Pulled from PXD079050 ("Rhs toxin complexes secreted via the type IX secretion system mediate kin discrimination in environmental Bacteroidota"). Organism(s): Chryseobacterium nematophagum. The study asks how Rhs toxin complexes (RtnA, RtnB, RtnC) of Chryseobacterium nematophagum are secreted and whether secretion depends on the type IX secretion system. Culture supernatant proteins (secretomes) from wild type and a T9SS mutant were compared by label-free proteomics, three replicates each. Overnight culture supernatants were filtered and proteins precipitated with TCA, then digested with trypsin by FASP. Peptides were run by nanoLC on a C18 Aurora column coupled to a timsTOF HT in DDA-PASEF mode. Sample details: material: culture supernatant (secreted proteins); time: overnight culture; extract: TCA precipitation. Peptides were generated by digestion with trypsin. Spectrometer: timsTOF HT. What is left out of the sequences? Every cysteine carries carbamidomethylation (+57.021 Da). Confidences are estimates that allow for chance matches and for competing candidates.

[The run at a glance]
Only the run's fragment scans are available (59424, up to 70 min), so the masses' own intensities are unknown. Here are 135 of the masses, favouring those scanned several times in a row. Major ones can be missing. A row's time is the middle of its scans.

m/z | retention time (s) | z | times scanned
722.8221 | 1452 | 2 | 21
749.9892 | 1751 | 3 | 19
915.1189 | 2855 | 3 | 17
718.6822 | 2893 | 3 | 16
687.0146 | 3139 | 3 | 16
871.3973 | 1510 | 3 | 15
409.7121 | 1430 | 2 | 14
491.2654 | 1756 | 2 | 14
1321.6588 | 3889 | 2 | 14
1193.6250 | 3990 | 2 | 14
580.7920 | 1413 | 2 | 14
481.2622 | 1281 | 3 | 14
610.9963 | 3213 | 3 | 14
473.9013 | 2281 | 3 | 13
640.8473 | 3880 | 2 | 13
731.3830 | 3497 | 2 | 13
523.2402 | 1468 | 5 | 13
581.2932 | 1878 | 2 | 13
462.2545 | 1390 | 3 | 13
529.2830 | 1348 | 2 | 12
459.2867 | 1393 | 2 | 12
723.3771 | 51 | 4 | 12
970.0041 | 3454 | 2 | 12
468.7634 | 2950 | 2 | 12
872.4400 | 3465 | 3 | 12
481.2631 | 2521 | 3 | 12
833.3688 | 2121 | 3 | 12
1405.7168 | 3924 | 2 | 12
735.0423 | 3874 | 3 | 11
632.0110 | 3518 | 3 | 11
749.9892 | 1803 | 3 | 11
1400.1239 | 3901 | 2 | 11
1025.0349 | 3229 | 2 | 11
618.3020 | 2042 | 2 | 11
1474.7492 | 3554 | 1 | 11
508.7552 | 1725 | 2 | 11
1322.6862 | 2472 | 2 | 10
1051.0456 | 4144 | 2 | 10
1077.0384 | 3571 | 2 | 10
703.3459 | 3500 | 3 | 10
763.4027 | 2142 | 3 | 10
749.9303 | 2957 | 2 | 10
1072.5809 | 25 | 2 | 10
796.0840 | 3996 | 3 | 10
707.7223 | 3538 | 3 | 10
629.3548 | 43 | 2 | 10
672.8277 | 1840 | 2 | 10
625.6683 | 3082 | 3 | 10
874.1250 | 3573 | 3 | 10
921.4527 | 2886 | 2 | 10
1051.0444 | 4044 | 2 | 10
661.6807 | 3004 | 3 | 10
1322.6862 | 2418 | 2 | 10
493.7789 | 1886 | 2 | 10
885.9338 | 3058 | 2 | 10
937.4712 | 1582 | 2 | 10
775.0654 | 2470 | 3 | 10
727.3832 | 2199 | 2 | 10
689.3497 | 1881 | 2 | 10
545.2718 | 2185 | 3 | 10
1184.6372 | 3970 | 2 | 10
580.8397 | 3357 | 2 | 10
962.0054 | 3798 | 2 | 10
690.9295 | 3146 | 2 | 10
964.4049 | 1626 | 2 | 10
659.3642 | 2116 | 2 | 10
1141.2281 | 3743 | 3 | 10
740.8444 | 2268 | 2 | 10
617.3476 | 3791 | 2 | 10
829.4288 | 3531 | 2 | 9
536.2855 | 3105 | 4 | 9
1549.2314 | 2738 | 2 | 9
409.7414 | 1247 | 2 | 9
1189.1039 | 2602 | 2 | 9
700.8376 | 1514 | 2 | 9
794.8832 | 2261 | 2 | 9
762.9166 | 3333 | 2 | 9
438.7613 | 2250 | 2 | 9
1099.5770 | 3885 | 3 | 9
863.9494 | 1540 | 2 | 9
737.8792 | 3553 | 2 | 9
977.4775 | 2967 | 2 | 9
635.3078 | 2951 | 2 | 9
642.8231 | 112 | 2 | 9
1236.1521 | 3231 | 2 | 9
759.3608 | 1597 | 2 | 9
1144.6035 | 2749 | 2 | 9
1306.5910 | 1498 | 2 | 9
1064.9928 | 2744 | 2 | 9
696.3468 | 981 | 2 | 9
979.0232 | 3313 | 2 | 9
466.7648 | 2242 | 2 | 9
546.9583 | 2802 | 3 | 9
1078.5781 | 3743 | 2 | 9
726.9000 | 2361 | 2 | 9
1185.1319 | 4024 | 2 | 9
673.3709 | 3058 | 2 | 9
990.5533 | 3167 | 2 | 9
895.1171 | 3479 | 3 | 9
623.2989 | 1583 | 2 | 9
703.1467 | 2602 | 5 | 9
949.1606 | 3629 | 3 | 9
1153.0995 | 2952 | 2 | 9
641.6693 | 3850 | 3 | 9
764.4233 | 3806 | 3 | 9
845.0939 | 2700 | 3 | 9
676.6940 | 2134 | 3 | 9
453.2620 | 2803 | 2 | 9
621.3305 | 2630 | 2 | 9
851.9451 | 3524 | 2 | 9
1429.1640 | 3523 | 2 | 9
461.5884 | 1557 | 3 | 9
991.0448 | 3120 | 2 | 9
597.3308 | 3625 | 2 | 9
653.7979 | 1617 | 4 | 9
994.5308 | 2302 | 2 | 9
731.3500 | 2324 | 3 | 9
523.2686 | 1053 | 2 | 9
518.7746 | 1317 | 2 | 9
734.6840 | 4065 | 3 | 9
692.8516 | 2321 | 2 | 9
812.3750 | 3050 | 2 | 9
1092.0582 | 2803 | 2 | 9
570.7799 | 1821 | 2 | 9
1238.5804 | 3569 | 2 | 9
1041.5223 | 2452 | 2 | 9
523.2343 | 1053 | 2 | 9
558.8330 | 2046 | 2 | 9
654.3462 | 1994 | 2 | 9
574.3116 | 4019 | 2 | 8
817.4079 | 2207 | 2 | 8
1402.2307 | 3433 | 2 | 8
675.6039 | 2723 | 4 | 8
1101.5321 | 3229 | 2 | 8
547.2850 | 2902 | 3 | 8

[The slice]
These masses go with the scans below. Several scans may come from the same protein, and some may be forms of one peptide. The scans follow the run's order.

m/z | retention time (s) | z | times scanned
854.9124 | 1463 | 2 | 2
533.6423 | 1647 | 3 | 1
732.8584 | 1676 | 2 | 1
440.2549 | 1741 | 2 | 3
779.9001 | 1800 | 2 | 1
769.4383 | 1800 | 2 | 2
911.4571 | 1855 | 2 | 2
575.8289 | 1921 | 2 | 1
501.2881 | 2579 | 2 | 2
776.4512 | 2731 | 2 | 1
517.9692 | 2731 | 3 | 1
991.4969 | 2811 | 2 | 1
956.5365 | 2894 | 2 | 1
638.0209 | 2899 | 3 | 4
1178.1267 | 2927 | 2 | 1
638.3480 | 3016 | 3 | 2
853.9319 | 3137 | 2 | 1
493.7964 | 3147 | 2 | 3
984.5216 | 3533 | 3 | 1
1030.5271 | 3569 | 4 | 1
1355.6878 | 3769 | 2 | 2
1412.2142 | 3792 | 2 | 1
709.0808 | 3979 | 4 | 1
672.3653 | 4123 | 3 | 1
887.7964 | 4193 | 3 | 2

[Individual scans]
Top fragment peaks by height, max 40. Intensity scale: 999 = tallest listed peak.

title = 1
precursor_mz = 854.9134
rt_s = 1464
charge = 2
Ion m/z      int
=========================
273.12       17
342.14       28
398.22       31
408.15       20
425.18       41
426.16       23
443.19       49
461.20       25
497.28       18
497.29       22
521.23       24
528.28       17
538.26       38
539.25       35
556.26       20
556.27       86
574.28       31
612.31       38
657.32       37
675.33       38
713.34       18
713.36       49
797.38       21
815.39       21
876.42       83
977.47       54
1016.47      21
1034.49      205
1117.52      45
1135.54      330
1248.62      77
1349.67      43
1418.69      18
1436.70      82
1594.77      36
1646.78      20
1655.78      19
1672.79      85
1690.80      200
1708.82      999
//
Marked peaks: {"1708.82": "parent", "1135.54": "y10", "1034.49": "y9", "556.27": "b6-18", "876.42": "y7", "1436.70": "y13", "1248.62": "y11", "977.47": "y8", "443.19": "b5-18", "713.36": "y6", "1117.52": "y10-18", "1349.67": "y12", "612.31": "y5", "675.33": "b7", "657.32": "b7-18", "1594.77": "y15", "398.22": "y3", "574.28": "b6", "342.14": "b4-18", "461.20": "b5", "497.29": "y4", "1016.47": "y9-18", "815.39": "b9-18", "1418.69": "y13-18", "273.12": "b3"}
Peptide: NGTSTITGTYTDVNHK - 99%

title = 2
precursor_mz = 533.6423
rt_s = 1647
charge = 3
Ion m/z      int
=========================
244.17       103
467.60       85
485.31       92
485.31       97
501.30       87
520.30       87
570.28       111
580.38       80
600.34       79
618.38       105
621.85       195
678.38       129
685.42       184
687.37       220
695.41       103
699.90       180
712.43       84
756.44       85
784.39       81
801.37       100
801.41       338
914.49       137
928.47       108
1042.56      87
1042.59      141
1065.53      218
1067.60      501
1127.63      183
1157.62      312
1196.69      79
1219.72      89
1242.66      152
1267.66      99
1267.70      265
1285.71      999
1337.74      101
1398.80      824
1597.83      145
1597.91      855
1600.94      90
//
Marked peaks: {"1285.71": "y11", "1398.80": "y12", "801.41": "y7", "1157.62": "y10", "1267.70": "y11-18", "687.37": "y6", "621.85": "b11^2+", "685.42": "b6", "699.90": "y12^2+", "1242.66": "b11", "1042.59": "y9", "914.49": "y8", "678.38": "b12^2+", "244.17": "y2", "1337.74": "b12-18", "485.31": "int(IKDK)", "756.44": "y13^2+", "784.39": "y7-17", "600.34": "y5"}
Peptide: SLIKDKINSENLPK - 99%

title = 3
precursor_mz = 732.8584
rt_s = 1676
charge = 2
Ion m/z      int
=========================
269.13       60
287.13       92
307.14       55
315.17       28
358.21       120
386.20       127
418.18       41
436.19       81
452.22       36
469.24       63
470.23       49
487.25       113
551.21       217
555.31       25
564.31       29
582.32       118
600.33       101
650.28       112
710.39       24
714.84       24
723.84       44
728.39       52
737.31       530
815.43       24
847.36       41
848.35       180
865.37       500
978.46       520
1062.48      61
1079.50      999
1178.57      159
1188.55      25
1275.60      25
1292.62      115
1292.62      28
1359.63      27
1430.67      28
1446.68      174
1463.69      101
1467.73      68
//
Marked peaks: {"1079.50": "y9", "737.31": "y6", "978.46": "y8", "865.37": "y7", "551.21": "y4", "848.35": "y7-17", "1178.57": "y10", "386.20": "b4", "358.21": "a4", "582.32": "b6-18", "1292.62": "y11", "487.25": "b5", "650.28": "y5", "600.33": "b6", "287.13": "b3", "436.19": "y3", "469.24": "b5-18", "1062.48": "y9-17", "269.13": "b3-18", "307.14": "y2", "728.39": "b7", "470.23": "b5-17", "847.36": "y7-18", "418.18": "y3-18", "1275.60": "y11-17", "815.43": "b8"}
Peptide: ATNVTLQSVDECK - 99%

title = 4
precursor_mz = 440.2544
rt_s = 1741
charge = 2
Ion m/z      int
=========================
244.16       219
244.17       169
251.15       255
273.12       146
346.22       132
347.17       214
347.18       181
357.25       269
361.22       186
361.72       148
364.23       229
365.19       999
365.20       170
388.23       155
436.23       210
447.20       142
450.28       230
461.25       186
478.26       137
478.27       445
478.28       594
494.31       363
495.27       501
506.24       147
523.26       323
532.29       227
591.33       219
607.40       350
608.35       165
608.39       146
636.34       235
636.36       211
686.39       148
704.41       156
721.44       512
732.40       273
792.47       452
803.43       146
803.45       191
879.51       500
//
Marked peaks: {"495.27": "a5", "879.51": "parent", "494.31": "y4", "523.26": "b5", "357.25": "y3", "636.34": "b6", "244.16": "y2", "506.24": "b5-17"}
Peptide: INASHLPK - 90%

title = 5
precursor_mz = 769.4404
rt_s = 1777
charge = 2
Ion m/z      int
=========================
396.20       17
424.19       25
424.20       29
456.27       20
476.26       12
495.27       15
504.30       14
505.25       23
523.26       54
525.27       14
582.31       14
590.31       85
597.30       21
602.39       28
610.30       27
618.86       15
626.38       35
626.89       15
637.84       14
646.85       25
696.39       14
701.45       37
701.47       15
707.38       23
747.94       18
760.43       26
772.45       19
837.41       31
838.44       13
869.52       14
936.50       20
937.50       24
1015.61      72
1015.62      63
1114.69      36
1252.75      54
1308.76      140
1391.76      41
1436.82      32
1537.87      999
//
Marked peaks: {"1537.87": "parent", "1308.76": "y12", "590.31": "b11^2+", "1015.62": "y9", "523.26": "b5", "1391.76": "b13", "701.45": "y6", "1114.69": "y10", "626.38": "y11^2+", "1436.82": "y13", "837.41": "b8", "602.39": "y5", "610.30": "b6", "760.43": "parent-18^2+", "646.85": "b12^2+", "424.19": "b4", "937.50": "b9 iso1", "505.25": "b5-18", "936.50": "b9", "637.84": "b12-18^2+", "696.39": "b13^2+"}
Peptide: TQGHVSNIVKDIVK - 99%

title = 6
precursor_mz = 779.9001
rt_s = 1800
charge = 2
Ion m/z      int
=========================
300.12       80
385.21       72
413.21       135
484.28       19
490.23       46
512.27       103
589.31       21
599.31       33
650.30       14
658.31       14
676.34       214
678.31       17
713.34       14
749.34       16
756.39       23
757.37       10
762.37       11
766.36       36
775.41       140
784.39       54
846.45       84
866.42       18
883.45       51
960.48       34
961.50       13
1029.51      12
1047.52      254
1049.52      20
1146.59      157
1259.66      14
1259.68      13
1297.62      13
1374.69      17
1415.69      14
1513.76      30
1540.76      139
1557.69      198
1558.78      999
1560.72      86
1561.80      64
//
Marked peaks: {"1558.78": "parent", "1047.52": "y10", "676.34": "y6", "1146.59": "y11", "775.41": "y7", "413.21": "b4", "512.27": "b5", "846.45": "y8", "300.12": "b3", "385.21": "a4", "784.39": "b8", "883.45": "b9", "490.23": "y4", "960.48": "y9", "599.31": "b6", "756.39": "a8", "589.31": "y5", "484.28": "a5", "866.42": "b9-17", "1374.69": "y13", "1259.66": "y12", "713.34": "b7", "1029.51": "y10-18"}
Peptide: PSDIVSNAVSVNSNR - 99%

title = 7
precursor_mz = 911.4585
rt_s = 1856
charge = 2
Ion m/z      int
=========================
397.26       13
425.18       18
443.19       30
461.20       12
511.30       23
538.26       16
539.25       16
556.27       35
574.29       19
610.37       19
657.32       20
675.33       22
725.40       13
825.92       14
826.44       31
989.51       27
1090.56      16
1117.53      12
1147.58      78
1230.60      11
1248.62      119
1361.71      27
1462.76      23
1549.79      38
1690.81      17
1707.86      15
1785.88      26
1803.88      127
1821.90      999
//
Relative to scan 1, this peptide measures about 113.09 Da heavier. The peaks in common include that scan's b5, b6 and b7. Moved by the same mass: that scan's y3 to 511.30 (y4 here), y4 to 610.37 (y5 here), y5 to 725.40 (y6 here), y6 to 826.44 (y7 here), y7 to 989.51 (y8 here).
Marked peaks: {"1821.90": "parent", "1248.62": "y11", "1147.58": "y10", "1549.79": "y14", "556.27": "b6-18", "826.44": "y7", "443.19": "b5-18", "989.51": "y8", "1361.71": "y12", "511.30": "y4", "1462.76": "y13", "675.33": "b7", "657.32": "b7-18", "610.37": "y5", "574.29": "b6", "1690.81": "b16", "1090.56": "y9", "1707.86": "y16", "825.92": "y15^2+", "725.40": "y6", "397.26": "y3", "461.20": "b5", "1230.60": "y11-18"}
Peptide: NGTSTITGTYTDVNHKL - 99%

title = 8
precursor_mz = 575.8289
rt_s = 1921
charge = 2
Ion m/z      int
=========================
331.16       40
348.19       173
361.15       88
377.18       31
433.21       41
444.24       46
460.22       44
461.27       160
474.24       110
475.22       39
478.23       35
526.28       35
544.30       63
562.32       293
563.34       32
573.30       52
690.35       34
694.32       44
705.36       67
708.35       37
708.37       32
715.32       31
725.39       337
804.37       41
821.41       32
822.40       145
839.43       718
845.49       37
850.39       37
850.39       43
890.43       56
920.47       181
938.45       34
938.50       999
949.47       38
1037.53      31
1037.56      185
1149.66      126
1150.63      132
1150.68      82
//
Marked peaks: {"938.50": "y8", "839.43": "y7", "725.39": "y6", "562.32": "y5", "1037.56": "y9", "348.19": "y3", "461.27": "y4", "822.40": "y7-17", "544.30": "y5-18", "444.24": "y4-17", "331.16": "y3-17", "708.35": "y6-17", "478.23": "int(VNYT)", "821.41": "y7-18"}
Peptide: IVVNYTLNSK - 99%

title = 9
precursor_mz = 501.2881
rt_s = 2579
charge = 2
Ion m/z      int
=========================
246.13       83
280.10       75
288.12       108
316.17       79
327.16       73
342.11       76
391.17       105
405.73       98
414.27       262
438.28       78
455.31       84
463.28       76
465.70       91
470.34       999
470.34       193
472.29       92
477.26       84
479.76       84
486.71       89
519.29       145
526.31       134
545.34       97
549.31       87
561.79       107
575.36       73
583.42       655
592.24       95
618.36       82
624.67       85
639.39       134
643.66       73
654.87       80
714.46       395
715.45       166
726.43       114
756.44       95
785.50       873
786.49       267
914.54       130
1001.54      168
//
Marked peaks: {"470.34": "y4", "785.50": "y7", "583.42": "y5", "714.46": "y6", "914.54": "y8", "288.12": "b3", "316.17": "int(AML)"}
Peptide: SEAMLPILK - 99%

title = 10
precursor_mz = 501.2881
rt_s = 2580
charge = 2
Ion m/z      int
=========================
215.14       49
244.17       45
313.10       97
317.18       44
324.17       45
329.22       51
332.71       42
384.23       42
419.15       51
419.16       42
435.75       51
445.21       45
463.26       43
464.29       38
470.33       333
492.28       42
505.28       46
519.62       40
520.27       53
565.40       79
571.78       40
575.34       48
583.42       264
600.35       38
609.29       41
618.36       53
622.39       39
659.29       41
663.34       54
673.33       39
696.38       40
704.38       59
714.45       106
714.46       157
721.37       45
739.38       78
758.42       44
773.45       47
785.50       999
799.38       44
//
Same precursor as scan 9 and at about the same time. Shared peaks include that scan's y4, y5, y6 and y7.
Marked peaks: {"785.50": "y7", "470.33": "y4", "583.42": "y5", "714.46": "y6", "492.28": "parent-18^2+", "419.16": "b4"}
Peptide: SEAMLPILK - 99%

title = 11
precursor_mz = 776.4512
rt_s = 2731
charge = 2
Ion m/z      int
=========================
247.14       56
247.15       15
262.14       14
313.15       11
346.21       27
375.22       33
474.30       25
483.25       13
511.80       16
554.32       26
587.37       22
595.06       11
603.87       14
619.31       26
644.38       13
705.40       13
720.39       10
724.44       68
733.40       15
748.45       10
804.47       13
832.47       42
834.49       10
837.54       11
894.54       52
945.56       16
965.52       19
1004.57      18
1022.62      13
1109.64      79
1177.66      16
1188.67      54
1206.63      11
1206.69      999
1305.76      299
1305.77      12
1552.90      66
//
Marked peaks: {"1206.69": "y11", "1305.76": "y12", "1109.64": "y10", "724.44": "y6", "247.14": "b2", "1188.67": "y11-18", "894.54": "y8", "375.22": "y3", "346.21": "b3", "474.30": "y4", "587.37": "y5", "965.52": "b9", "511.80": "y9^2+", "1177.66": "b11", "262.14": "y2", "483.25": "int(PSQGI)", "644.38": "y12-18^2+", "1022.62": "y9", "313.15": "int(PSQ)"}
Peptide: FVVPSQGIHLVLDK - 99%

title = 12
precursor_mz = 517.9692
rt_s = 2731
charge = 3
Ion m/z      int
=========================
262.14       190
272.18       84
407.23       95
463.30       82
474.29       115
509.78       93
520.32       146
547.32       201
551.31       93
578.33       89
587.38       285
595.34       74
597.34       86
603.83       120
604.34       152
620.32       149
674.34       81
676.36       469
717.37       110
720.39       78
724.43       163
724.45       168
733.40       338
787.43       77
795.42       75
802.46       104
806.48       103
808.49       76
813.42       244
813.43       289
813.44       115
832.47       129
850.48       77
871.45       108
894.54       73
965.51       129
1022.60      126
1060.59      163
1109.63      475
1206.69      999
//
Same neutral mass as scan 11, at another charge and at about the same time. Shared peaks include that scan's y2, y4, y5, y6, y8, y9, y10 and y11.
Marked peaks: {"1206.69": "y11", "1109.63": "y10", "587.38": "y5", "262.14": "y2", "724.43": "y6", "1060.59": "b10-18", "604.34": "y11^2+ iso1", "620.32": "int(PSQGIH)", "965.51": "b9", "1022.60": "y9", "603.83": "y11^2+", "474.29": "y4", "463.30": "int(IHLV)", "595.34": "y11-17^2+", "894.54": "y8"}
Peptide: FVVPSQGIHLVLDK - 99%

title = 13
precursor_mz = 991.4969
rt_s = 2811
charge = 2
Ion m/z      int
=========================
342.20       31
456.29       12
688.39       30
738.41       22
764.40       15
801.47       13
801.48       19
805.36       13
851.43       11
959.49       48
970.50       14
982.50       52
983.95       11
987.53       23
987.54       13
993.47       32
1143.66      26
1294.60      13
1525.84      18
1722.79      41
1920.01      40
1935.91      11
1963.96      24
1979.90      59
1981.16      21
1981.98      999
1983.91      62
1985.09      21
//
Marked peaks: {"1981.98": "parent", "982.50": "parent-18^2+", "959.49": "parent-64^2+", "1722.79": "b15", "688.39": "y6", "970.50": "y9-17", "1294.60": "b11", "801.47": "y7", "805.36": "b14^2+", "987.54": "y9"}
Peptide: M(ox)KFTDDQIADIGEEIIK - 90%

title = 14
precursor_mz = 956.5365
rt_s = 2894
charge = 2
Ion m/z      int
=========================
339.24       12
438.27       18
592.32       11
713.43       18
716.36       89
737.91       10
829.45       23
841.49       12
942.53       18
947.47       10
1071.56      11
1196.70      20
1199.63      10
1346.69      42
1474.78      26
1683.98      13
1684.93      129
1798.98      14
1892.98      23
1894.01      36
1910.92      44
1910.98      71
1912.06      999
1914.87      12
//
Marked peaks: {"1912.06": "parent", "1684.93": "y14", "716.36": "y6", "1346.69": "y11", "1474.78": "y12", "829.45": "y7", "1196.70": "b10", "942.53": "y8", "438.27": "b4", "713.43": "b6", "1798.98": "y15", "841.49": "b7", "339.24": "int(PIK)", "1071.56": "y9", "737.91": "y12^2+", "1199.63": "y10"}
Peptide: INPIKFQEILPTDIDR - 99%

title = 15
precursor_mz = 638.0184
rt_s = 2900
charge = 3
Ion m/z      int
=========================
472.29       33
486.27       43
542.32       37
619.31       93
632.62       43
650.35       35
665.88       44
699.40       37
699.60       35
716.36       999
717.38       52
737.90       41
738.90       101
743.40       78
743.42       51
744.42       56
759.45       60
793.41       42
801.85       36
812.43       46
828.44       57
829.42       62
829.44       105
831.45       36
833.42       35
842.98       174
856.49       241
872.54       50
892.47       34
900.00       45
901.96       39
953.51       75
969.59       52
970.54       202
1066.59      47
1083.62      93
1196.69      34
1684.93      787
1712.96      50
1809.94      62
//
The same neutral mass as scan 14, in a different charge state and at about the same time. Recurring here: scan 14's b10, y6, y7, y12^2+ and y14.
Marked peaks: {"716.36": "y6", "1684.93": "y14", "970.54": "b8", "842.98": "y14^2+", "829.44": "y7", "619.31": "y5", "1083.62": "b9", "953.51": "b8-17", "1066.59": "b9-17", "812.43": "y7-17", "900.00": "y15^2+", "737.90": "y12^2+", "542.32": "b9^2+", "1196.69": "b10"}
Peptide: INPIKFQEILPTDIDR - 90%

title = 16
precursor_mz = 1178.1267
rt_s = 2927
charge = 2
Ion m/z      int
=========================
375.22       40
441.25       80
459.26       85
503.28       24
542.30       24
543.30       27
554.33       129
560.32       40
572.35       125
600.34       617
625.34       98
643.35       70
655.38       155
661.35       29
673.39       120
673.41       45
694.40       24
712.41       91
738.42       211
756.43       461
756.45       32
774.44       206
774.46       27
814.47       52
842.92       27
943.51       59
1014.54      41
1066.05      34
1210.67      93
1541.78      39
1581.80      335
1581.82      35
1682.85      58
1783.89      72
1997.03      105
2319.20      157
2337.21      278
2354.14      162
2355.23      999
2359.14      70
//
Marked peaks: {"2355.23": "parent", "600.34": "y5", "756.43": "b7-18", "1581.80": "y14", "774.44": "b7", "655.38": "b6-18", "554.33": "b5-18", "572.35": "b5", "673.39": "b6", "1210.67": "y11", "459.26": "b4", "441.25": "b4-18", "1783.89": "y16", "943.51": "y8", "1682.85": "y15", "814.47": "y7", "1014.54": "y9", "375.22": "y3", "1541.78": "b14", "503.28": "y4"}
Peptide: IIMTLTTPNCPVAETLPQEVK - 99%

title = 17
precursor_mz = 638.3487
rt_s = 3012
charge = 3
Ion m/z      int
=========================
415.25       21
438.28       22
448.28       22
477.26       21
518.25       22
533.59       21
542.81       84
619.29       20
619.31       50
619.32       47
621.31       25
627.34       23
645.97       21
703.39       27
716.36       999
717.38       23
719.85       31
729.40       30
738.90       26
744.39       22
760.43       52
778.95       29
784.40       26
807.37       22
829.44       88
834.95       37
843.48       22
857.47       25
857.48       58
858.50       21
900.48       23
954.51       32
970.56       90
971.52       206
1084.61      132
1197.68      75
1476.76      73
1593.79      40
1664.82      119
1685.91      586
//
Against scan 14, this peptide measures about 0.97 Da heavier. Shared peaks include scan 14's b4, y6 and y7. Moved by the same mass: that scan's b10 to 1197.68, y14 to 1685.91.
Marked peaks: {"716.36": "y6", "1685.91": "y14", "971.52": "b8", "1084.61": "b9", "829.44": "y7", "542.81": "b9^2+", "1197.68": "b10", "619.31": "y5", "834.95": "y14-17^2+", "900.48": "y15^2+", "438.28": "b4", "744.39": "int(PIKFQ(deam)E)", "518.25": "y4", "477.26": "b8-18^2+"}
Peptide: INPIKFQ(deam)EILPTDIDR - 75%; or IN(deam)PIKFQEILPTDIDR - 20%

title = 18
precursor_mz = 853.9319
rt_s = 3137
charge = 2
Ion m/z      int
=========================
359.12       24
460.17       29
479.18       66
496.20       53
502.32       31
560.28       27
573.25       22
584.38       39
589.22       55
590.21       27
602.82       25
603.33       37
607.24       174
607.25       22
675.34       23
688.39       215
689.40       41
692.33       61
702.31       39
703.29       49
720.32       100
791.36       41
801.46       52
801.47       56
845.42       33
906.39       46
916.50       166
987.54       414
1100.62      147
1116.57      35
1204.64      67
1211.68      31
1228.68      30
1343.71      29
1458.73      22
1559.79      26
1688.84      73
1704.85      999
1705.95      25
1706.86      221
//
Compared with scan 13, this peptide measures about 275.13 Da lighter. Shared peaks include scan 13's y6, y7 and y9.
Marked peaks: {"987.54": "y9", "688.39": "y6", "607.24": "b5", "916.50": "y8", "1100.62": "y10", "720.32": "b6", "479.18": "b4", "692.33": "a6", "801.47": "y7", "589.22": "b5-18", "703.29": "b6-17", "906.39": "b8", "791.36": "b7", "702.31": "b6-18", "845.42": "parent-17^2+", "502.32": "y4", "1228.68": "y11", "460.17": "int(TDDQ)", "1343.71": "y12", "590.21": "b5-17", "1559.79": "y14", "359.12": "int(DDQ)", "1458.73": "y13"}
Peptide: FTDDQIADIGEEIIK - 99%

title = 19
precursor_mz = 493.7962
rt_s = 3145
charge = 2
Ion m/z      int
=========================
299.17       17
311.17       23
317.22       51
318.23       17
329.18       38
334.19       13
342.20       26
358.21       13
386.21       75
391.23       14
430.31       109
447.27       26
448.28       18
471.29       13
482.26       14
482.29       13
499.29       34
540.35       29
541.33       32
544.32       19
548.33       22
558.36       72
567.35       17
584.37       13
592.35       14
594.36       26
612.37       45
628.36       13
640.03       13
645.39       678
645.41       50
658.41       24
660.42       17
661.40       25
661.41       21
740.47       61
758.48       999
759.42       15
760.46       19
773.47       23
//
Marked peaks: {"758.48": "y6", "645.39": "y5", "386.21": "int(EKQ)", "740.47": "y6-18", "499.29": "int(LEKQ)", "342.20": "b3", "628.36": "y5-17"}
Peptide: VELEKQLK - 25%; or something unlisted - 75%

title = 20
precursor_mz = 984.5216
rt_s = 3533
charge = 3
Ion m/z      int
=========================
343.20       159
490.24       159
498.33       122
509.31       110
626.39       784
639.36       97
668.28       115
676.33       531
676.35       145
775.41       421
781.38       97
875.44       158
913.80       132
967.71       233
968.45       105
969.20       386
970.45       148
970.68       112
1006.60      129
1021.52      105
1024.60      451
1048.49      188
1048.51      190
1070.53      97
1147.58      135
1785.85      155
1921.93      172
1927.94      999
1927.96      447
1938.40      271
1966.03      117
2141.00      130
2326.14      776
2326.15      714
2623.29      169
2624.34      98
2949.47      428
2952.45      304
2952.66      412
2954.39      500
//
Relative to scan 6, the neutral mass is about 1392.76 Da heavier. The peaks in common include scan 6's y4, y6 and y7.
Marked peaks: {"1927.94": "y19", "626.39": "b6", "2326.15": "y23", "676.33": "y6", "1024.60": "b10", "775.41": "y7", "1048.51": "y10", "343.20": "b3", "490.24": "y4", "1147.58": "y11", "1006.60": "b10-18", "509.31": "b5-18"}
Peptide: LQTLAVPTSIPGVDPSDIVSN(deam)AVSVNSNR - 85%; or something unlisted - 15%

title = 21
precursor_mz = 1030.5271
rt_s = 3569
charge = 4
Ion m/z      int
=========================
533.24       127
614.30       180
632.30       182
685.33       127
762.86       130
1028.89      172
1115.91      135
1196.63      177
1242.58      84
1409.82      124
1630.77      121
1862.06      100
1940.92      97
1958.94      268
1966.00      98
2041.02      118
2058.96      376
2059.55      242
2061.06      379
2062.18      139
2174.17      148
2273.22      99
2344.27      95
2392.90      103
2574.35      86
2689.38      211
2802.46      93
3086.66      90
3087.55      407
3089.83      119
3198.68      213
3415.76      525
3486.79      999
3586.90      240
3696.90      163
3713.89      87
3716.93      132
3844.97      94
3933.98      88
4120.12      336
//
Marked peaks: nothing assigned
Peptide: unknown

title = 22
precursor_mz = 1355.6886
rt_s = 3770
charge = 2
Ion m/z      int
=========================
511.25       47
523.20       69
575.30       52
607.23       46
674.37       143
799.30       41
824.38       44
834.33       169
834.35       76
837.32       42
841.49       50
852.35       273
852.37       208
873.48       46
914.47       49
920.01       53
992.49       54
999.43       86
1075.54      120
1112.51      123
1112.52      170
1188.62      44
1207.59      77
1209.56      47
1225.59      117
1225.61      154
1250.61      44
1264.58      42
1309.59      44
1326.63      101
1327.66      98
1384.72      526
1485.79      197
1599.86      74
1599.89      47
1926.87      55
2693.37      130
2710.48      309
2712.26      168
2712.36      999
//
Marked peaks: {"1384.72": "y13", "852.35": "b7", "1485.79": "y14", "674.37": "y6", "1112.51": "b9", "1075.54": "y10", "1225.59": "b10", "1326.63": "b11", "999.43": "b8", "1207.59": "b10-18", "834.35": "b7-18", "523.20": "b4", "575.30": "y5", "873.48": "y8", "1188.62": "y11"}
Peptide: MNNYETVFILTPVLSDAQVEEAVK - 90%

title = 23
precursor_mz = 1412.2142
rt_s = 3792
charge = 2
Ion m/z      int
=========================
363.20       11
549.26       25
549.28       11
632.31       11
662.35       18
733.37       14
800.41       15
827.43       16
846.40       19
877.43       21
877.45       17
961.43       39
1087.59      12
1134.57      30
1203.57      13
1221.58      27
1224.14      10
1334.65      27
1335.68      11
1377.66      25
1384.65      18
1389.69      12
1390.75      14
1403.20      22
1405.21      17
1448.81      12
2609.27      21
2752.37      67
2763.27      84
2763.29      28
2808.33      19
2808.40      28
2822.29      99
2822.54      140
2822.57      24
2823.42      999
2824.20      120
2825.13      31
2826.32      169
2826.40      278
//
Marked peaks: {"2823.42": "parent", "961.43": "b8", "1134.57": "y12", "1221.58": "b10", "1334.65": "b11", "549.26": "y5", "1403.20": "parent-18^2+", "2609.27": "y26", "877.43": "y9", "846.40": "b7", "662.35": "y6", "733.37": "y7", "1203.57": "b10-18", "363.20": "y3"}
Peptide: ITTTNEWDFIIIGGGASGLGSALDATSR - 90%

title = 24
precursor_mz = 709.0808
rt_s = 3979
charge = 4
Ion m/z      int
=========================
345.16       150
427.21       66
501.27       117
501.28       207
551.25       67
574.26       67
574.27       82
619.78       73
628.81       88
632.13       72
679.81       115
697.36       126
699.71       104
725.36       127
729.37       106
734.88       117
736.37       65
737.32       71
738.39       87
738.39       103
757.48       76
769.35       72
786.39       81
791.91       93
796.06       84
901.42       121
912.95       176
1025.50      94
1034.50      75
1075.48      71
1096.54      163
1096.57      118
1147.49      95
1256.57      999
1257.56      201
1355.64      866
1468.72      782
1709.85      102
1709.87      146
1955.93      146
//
Marked peaks: nothing assigned
Peptide: not identified

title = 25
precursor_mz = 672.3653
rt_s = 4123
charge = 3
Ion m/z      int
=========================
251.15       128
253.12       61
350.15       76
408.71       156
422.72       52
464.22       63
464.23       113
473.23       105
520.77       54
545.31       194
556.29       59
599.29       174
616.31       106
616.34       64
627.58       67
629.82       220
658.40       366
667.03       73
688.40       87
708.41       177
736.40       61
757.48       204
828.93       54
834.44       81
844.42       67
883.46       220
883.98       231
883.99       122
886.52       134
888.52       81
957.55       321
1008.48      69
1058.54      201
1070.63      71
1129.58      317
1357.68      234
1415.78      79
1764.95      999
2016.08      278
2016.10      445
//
Marked peaks: {"1764.95": "y15", "658.40": "y5", "957.55": "y8", "1129.58": "b10", "1357.68": "b12", "629.82": "b11^2+", "757.48": "y6", "1058.54": "b9", "545.31": "y4", "708.41": "y12^2+", "886.52": "y7", "251.15": "b2", "464.23": "b8-18^2+", "473.23": "b8^2+", "834.44": "y14^2+", "1415.78": "y12", "350.15": "int(HPD)", "1070.63": "y9", "844.42": "b7", "556.29": "b10-18^2+", "520.77": "b9-18^2+", "828.93": "b14^2+"}
Peptide: IHPDHPFTIAEVIWALR - 99%

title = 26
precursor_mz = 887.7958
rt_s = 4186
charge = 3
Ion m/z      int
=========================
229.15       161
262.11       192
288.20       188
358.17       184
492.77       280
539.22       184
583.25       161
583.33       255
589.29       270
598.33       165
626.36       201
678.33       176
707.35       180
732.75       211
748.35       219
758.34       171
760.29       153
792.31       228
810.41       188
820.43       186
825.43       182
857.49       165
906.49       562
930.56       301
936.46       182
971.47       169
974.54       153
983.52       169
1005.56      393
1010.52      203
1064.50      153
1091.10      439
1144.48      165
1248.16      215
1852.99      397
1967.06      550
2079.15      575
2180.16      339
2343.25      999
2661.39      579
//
Marked peaks: {"2343.25": "y21", "2661.39": "parent", "2079.15": "y19", "906.49": "y8", "1852.99": "y17", "1005.56": "y9", "2180.16": "y20", "678.33": "b6-18", "971.47": "b18^2+", "983.52": "y18^2+", "583.25": "b5", "974.54": "y18-18^2+"}
Peptide: NGFYTLIEFKGEGTVVADLELAFK - 90%

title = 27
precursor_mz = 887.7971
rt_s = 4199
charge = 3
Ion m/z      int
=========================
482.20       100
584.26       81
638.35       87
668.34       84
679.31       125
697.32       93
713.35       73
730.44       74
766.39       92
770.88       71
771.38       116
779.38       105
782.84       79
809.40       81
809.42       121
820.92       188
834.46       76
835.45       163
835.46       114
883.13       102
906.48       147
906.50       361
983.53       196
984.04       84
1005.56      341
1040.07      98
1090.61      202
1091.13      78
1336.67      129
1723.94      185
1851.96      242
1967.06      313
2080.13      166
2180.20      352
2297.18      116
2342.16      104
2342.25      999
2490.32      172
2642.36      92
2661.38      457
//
Same precursor as scan 26 and at about the same time. Recurring here: that scan's y8, y9, y18^2+ and y20.
Marked peaks: {"2661.38": "parent", "906.50": "y8", "2180.20": "y20", "1005.56": "y9", "1090.61": "y20^2+", "983.53": "y18^2+", "1723.94": "y16", "2490.32": "y22", "679.31": "b6-17", "809.42": "b7", "771.38": "b14-17^2+ iso1", "2297.18": "b21", "835.46": "y7", "779.38": "b14^2+", "482.20": "b4", "1040.07": "y19^2+", "770.88": "b14-17^2+"}
Peptide: NGFYTLIEFKGEGTVVADLELAFK - 90%

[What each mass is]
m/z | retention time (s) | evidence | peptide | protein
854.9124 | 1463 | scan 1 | NGTSTITGTYTDVNHK | LVIVD repeat-containing protein (A0A3M7LEA9)
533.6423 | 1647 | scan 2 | SLIKDKINSENLPK | uppS
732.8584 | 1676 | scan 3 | ATNVTLQSVDECK | DUF4468 domain-containing protein (A0A3M7LDC8)
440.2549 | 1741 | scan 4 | INASHLPK | Uncharacterized protein (A0A3M7L5L1)
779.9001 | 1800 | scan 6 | PSDIVSNAVSVNSNR | LVIVD repeat-containing protein (A0A3M7LEA9)
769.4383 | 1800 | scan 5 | TQGHVSNIVKDIVK | Glycosyl hydrolase-like 10 domain-containing protein (A0A3M7L875)
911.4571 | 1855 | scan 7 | NGTSTITGTYTDVNHKL | LVIVD repeat-containing protein (A0A3M7LEA9)
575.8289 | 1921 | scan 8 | IVVNYTLNSK | DUF4468 domain-containing protein (A0A3M7LDC8)
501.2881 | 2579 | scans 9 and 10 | SEAMLPILK | Glycosyl hydrolase-like 10 domain-containing protein (A0A3M7L875)
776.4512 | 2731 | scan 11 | FVVPSQGIHLVLDK | Glycerol-3-phosphate dehydrogenase/oxidase (A0A3M7LF01)
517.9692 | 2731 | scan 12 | FVVPSQGIHLVLDK | Glycerol-3-phosphate dehydrogenase/oxidase (A0A3M7LF01)
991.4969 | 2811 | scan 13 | M(ox)KFTDDQIADIGEEIIK | SUF system Fe-S cluster assembly protein (A0A3M7LFK1)
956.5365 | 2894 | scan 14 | INPIKFQEILPTDIDR | DUF4468 domain-containing protein (A0A3M7LDC8)
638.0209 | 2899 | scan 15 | INPIKFQEILPTDIDR | DUF4468 domain-containing protein (A0A3M7LDC8)
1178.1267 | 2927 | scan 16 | IIMTLTTPNCPVAETLPQEVK | SUF system Fe-S cluster assembly protein (A0A3M7LFK1)
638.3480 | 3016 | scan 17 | INPIKFQ(deam)EILPTDIDR (site uncertain) | DUF4468 domain-containing protein (A0A3M7LDC8)
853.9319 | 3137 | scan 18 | FTDDQIADIGEEIIK | SUF system Fe-S cluster assembly protein (A0A3M7LFK1)
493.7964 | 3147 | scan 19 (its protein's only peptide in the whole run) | VELEKQLK (only a guess) | GLPGLI family protein (A0A3M7L8P4), if the peptide is right (rests on one peptide)
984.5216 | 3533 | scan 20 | LQTLAVPTSIPGVDPSDIVSN(deam)AVSVNSNR | LVIVD repeat-containing protein (A0A3M7LEA9)
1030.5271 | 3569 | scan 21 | unassigned | -
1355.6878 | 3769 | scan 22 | MNNYETVFILTPVLSDAQVEEAVK | rpsF
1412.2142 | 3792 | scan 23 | ITTTNEWDFIIIGGGASGLGSALDATSR | Glycerol-3-phosphate dehydrogenase/oxidase (A0A3M7LF01)
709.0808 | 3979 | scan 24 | unassigned | -
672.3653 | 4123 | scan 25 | IHPDHPFTIAEVIWALR | Glycerol-3-phosphate dehydrogenase/oxidase (A0A3M7LF01)
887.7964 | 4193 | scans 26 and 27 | NGFYTLIEFKGEGTVVADLELAFK | rpsF

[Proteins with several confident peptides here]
- Scans 1, 6, 7 and 20: 4 peptides of LVIVD repeat-containing protein (D1632_05215, A0A3M7LEA9). These scans cover residues 306-334 and 541-557 of its 557 residues.
- Scans 3, 8, 14, 15 and 17: 3 peptides of DUF4468 domain-containing protein (D1632_10420, A0A3M7LDC8). These scans cover residues 43-65 and 71-86 of its 149 residues.
- Scans 5, 9 and 10: 2 peptides of Glycosyl hydrolase-like 10 domain-containing protein (D1632_12365, A0A3M7L875). These scans cover residues 223-236 and 426-434 of its 540 residues.
- Scans 11, 12, 23 and 25: 3 peptides of Glycerol-3-phosphate dehydrogenase/oxidase (D1632_03920, A0A3M7LF01). These scans cover residues 10-37, 242-255 and 442-458 of its 531 residues.
- Scans 13, 16 and 18: 3 peptides of SUF system Fe-S cluster assembly protein (D1632_02565, A0A3M7LFK1). These scans cover residues 1-17 and 50-70 of its 108 residues.
- Scans 22, 26 and 27: 2 peptides of Small ribosomal subunit protein bS6 (rpsF, A0A3M7L809). These scans cover residues 1-24 and 57-80 of its 113 residues.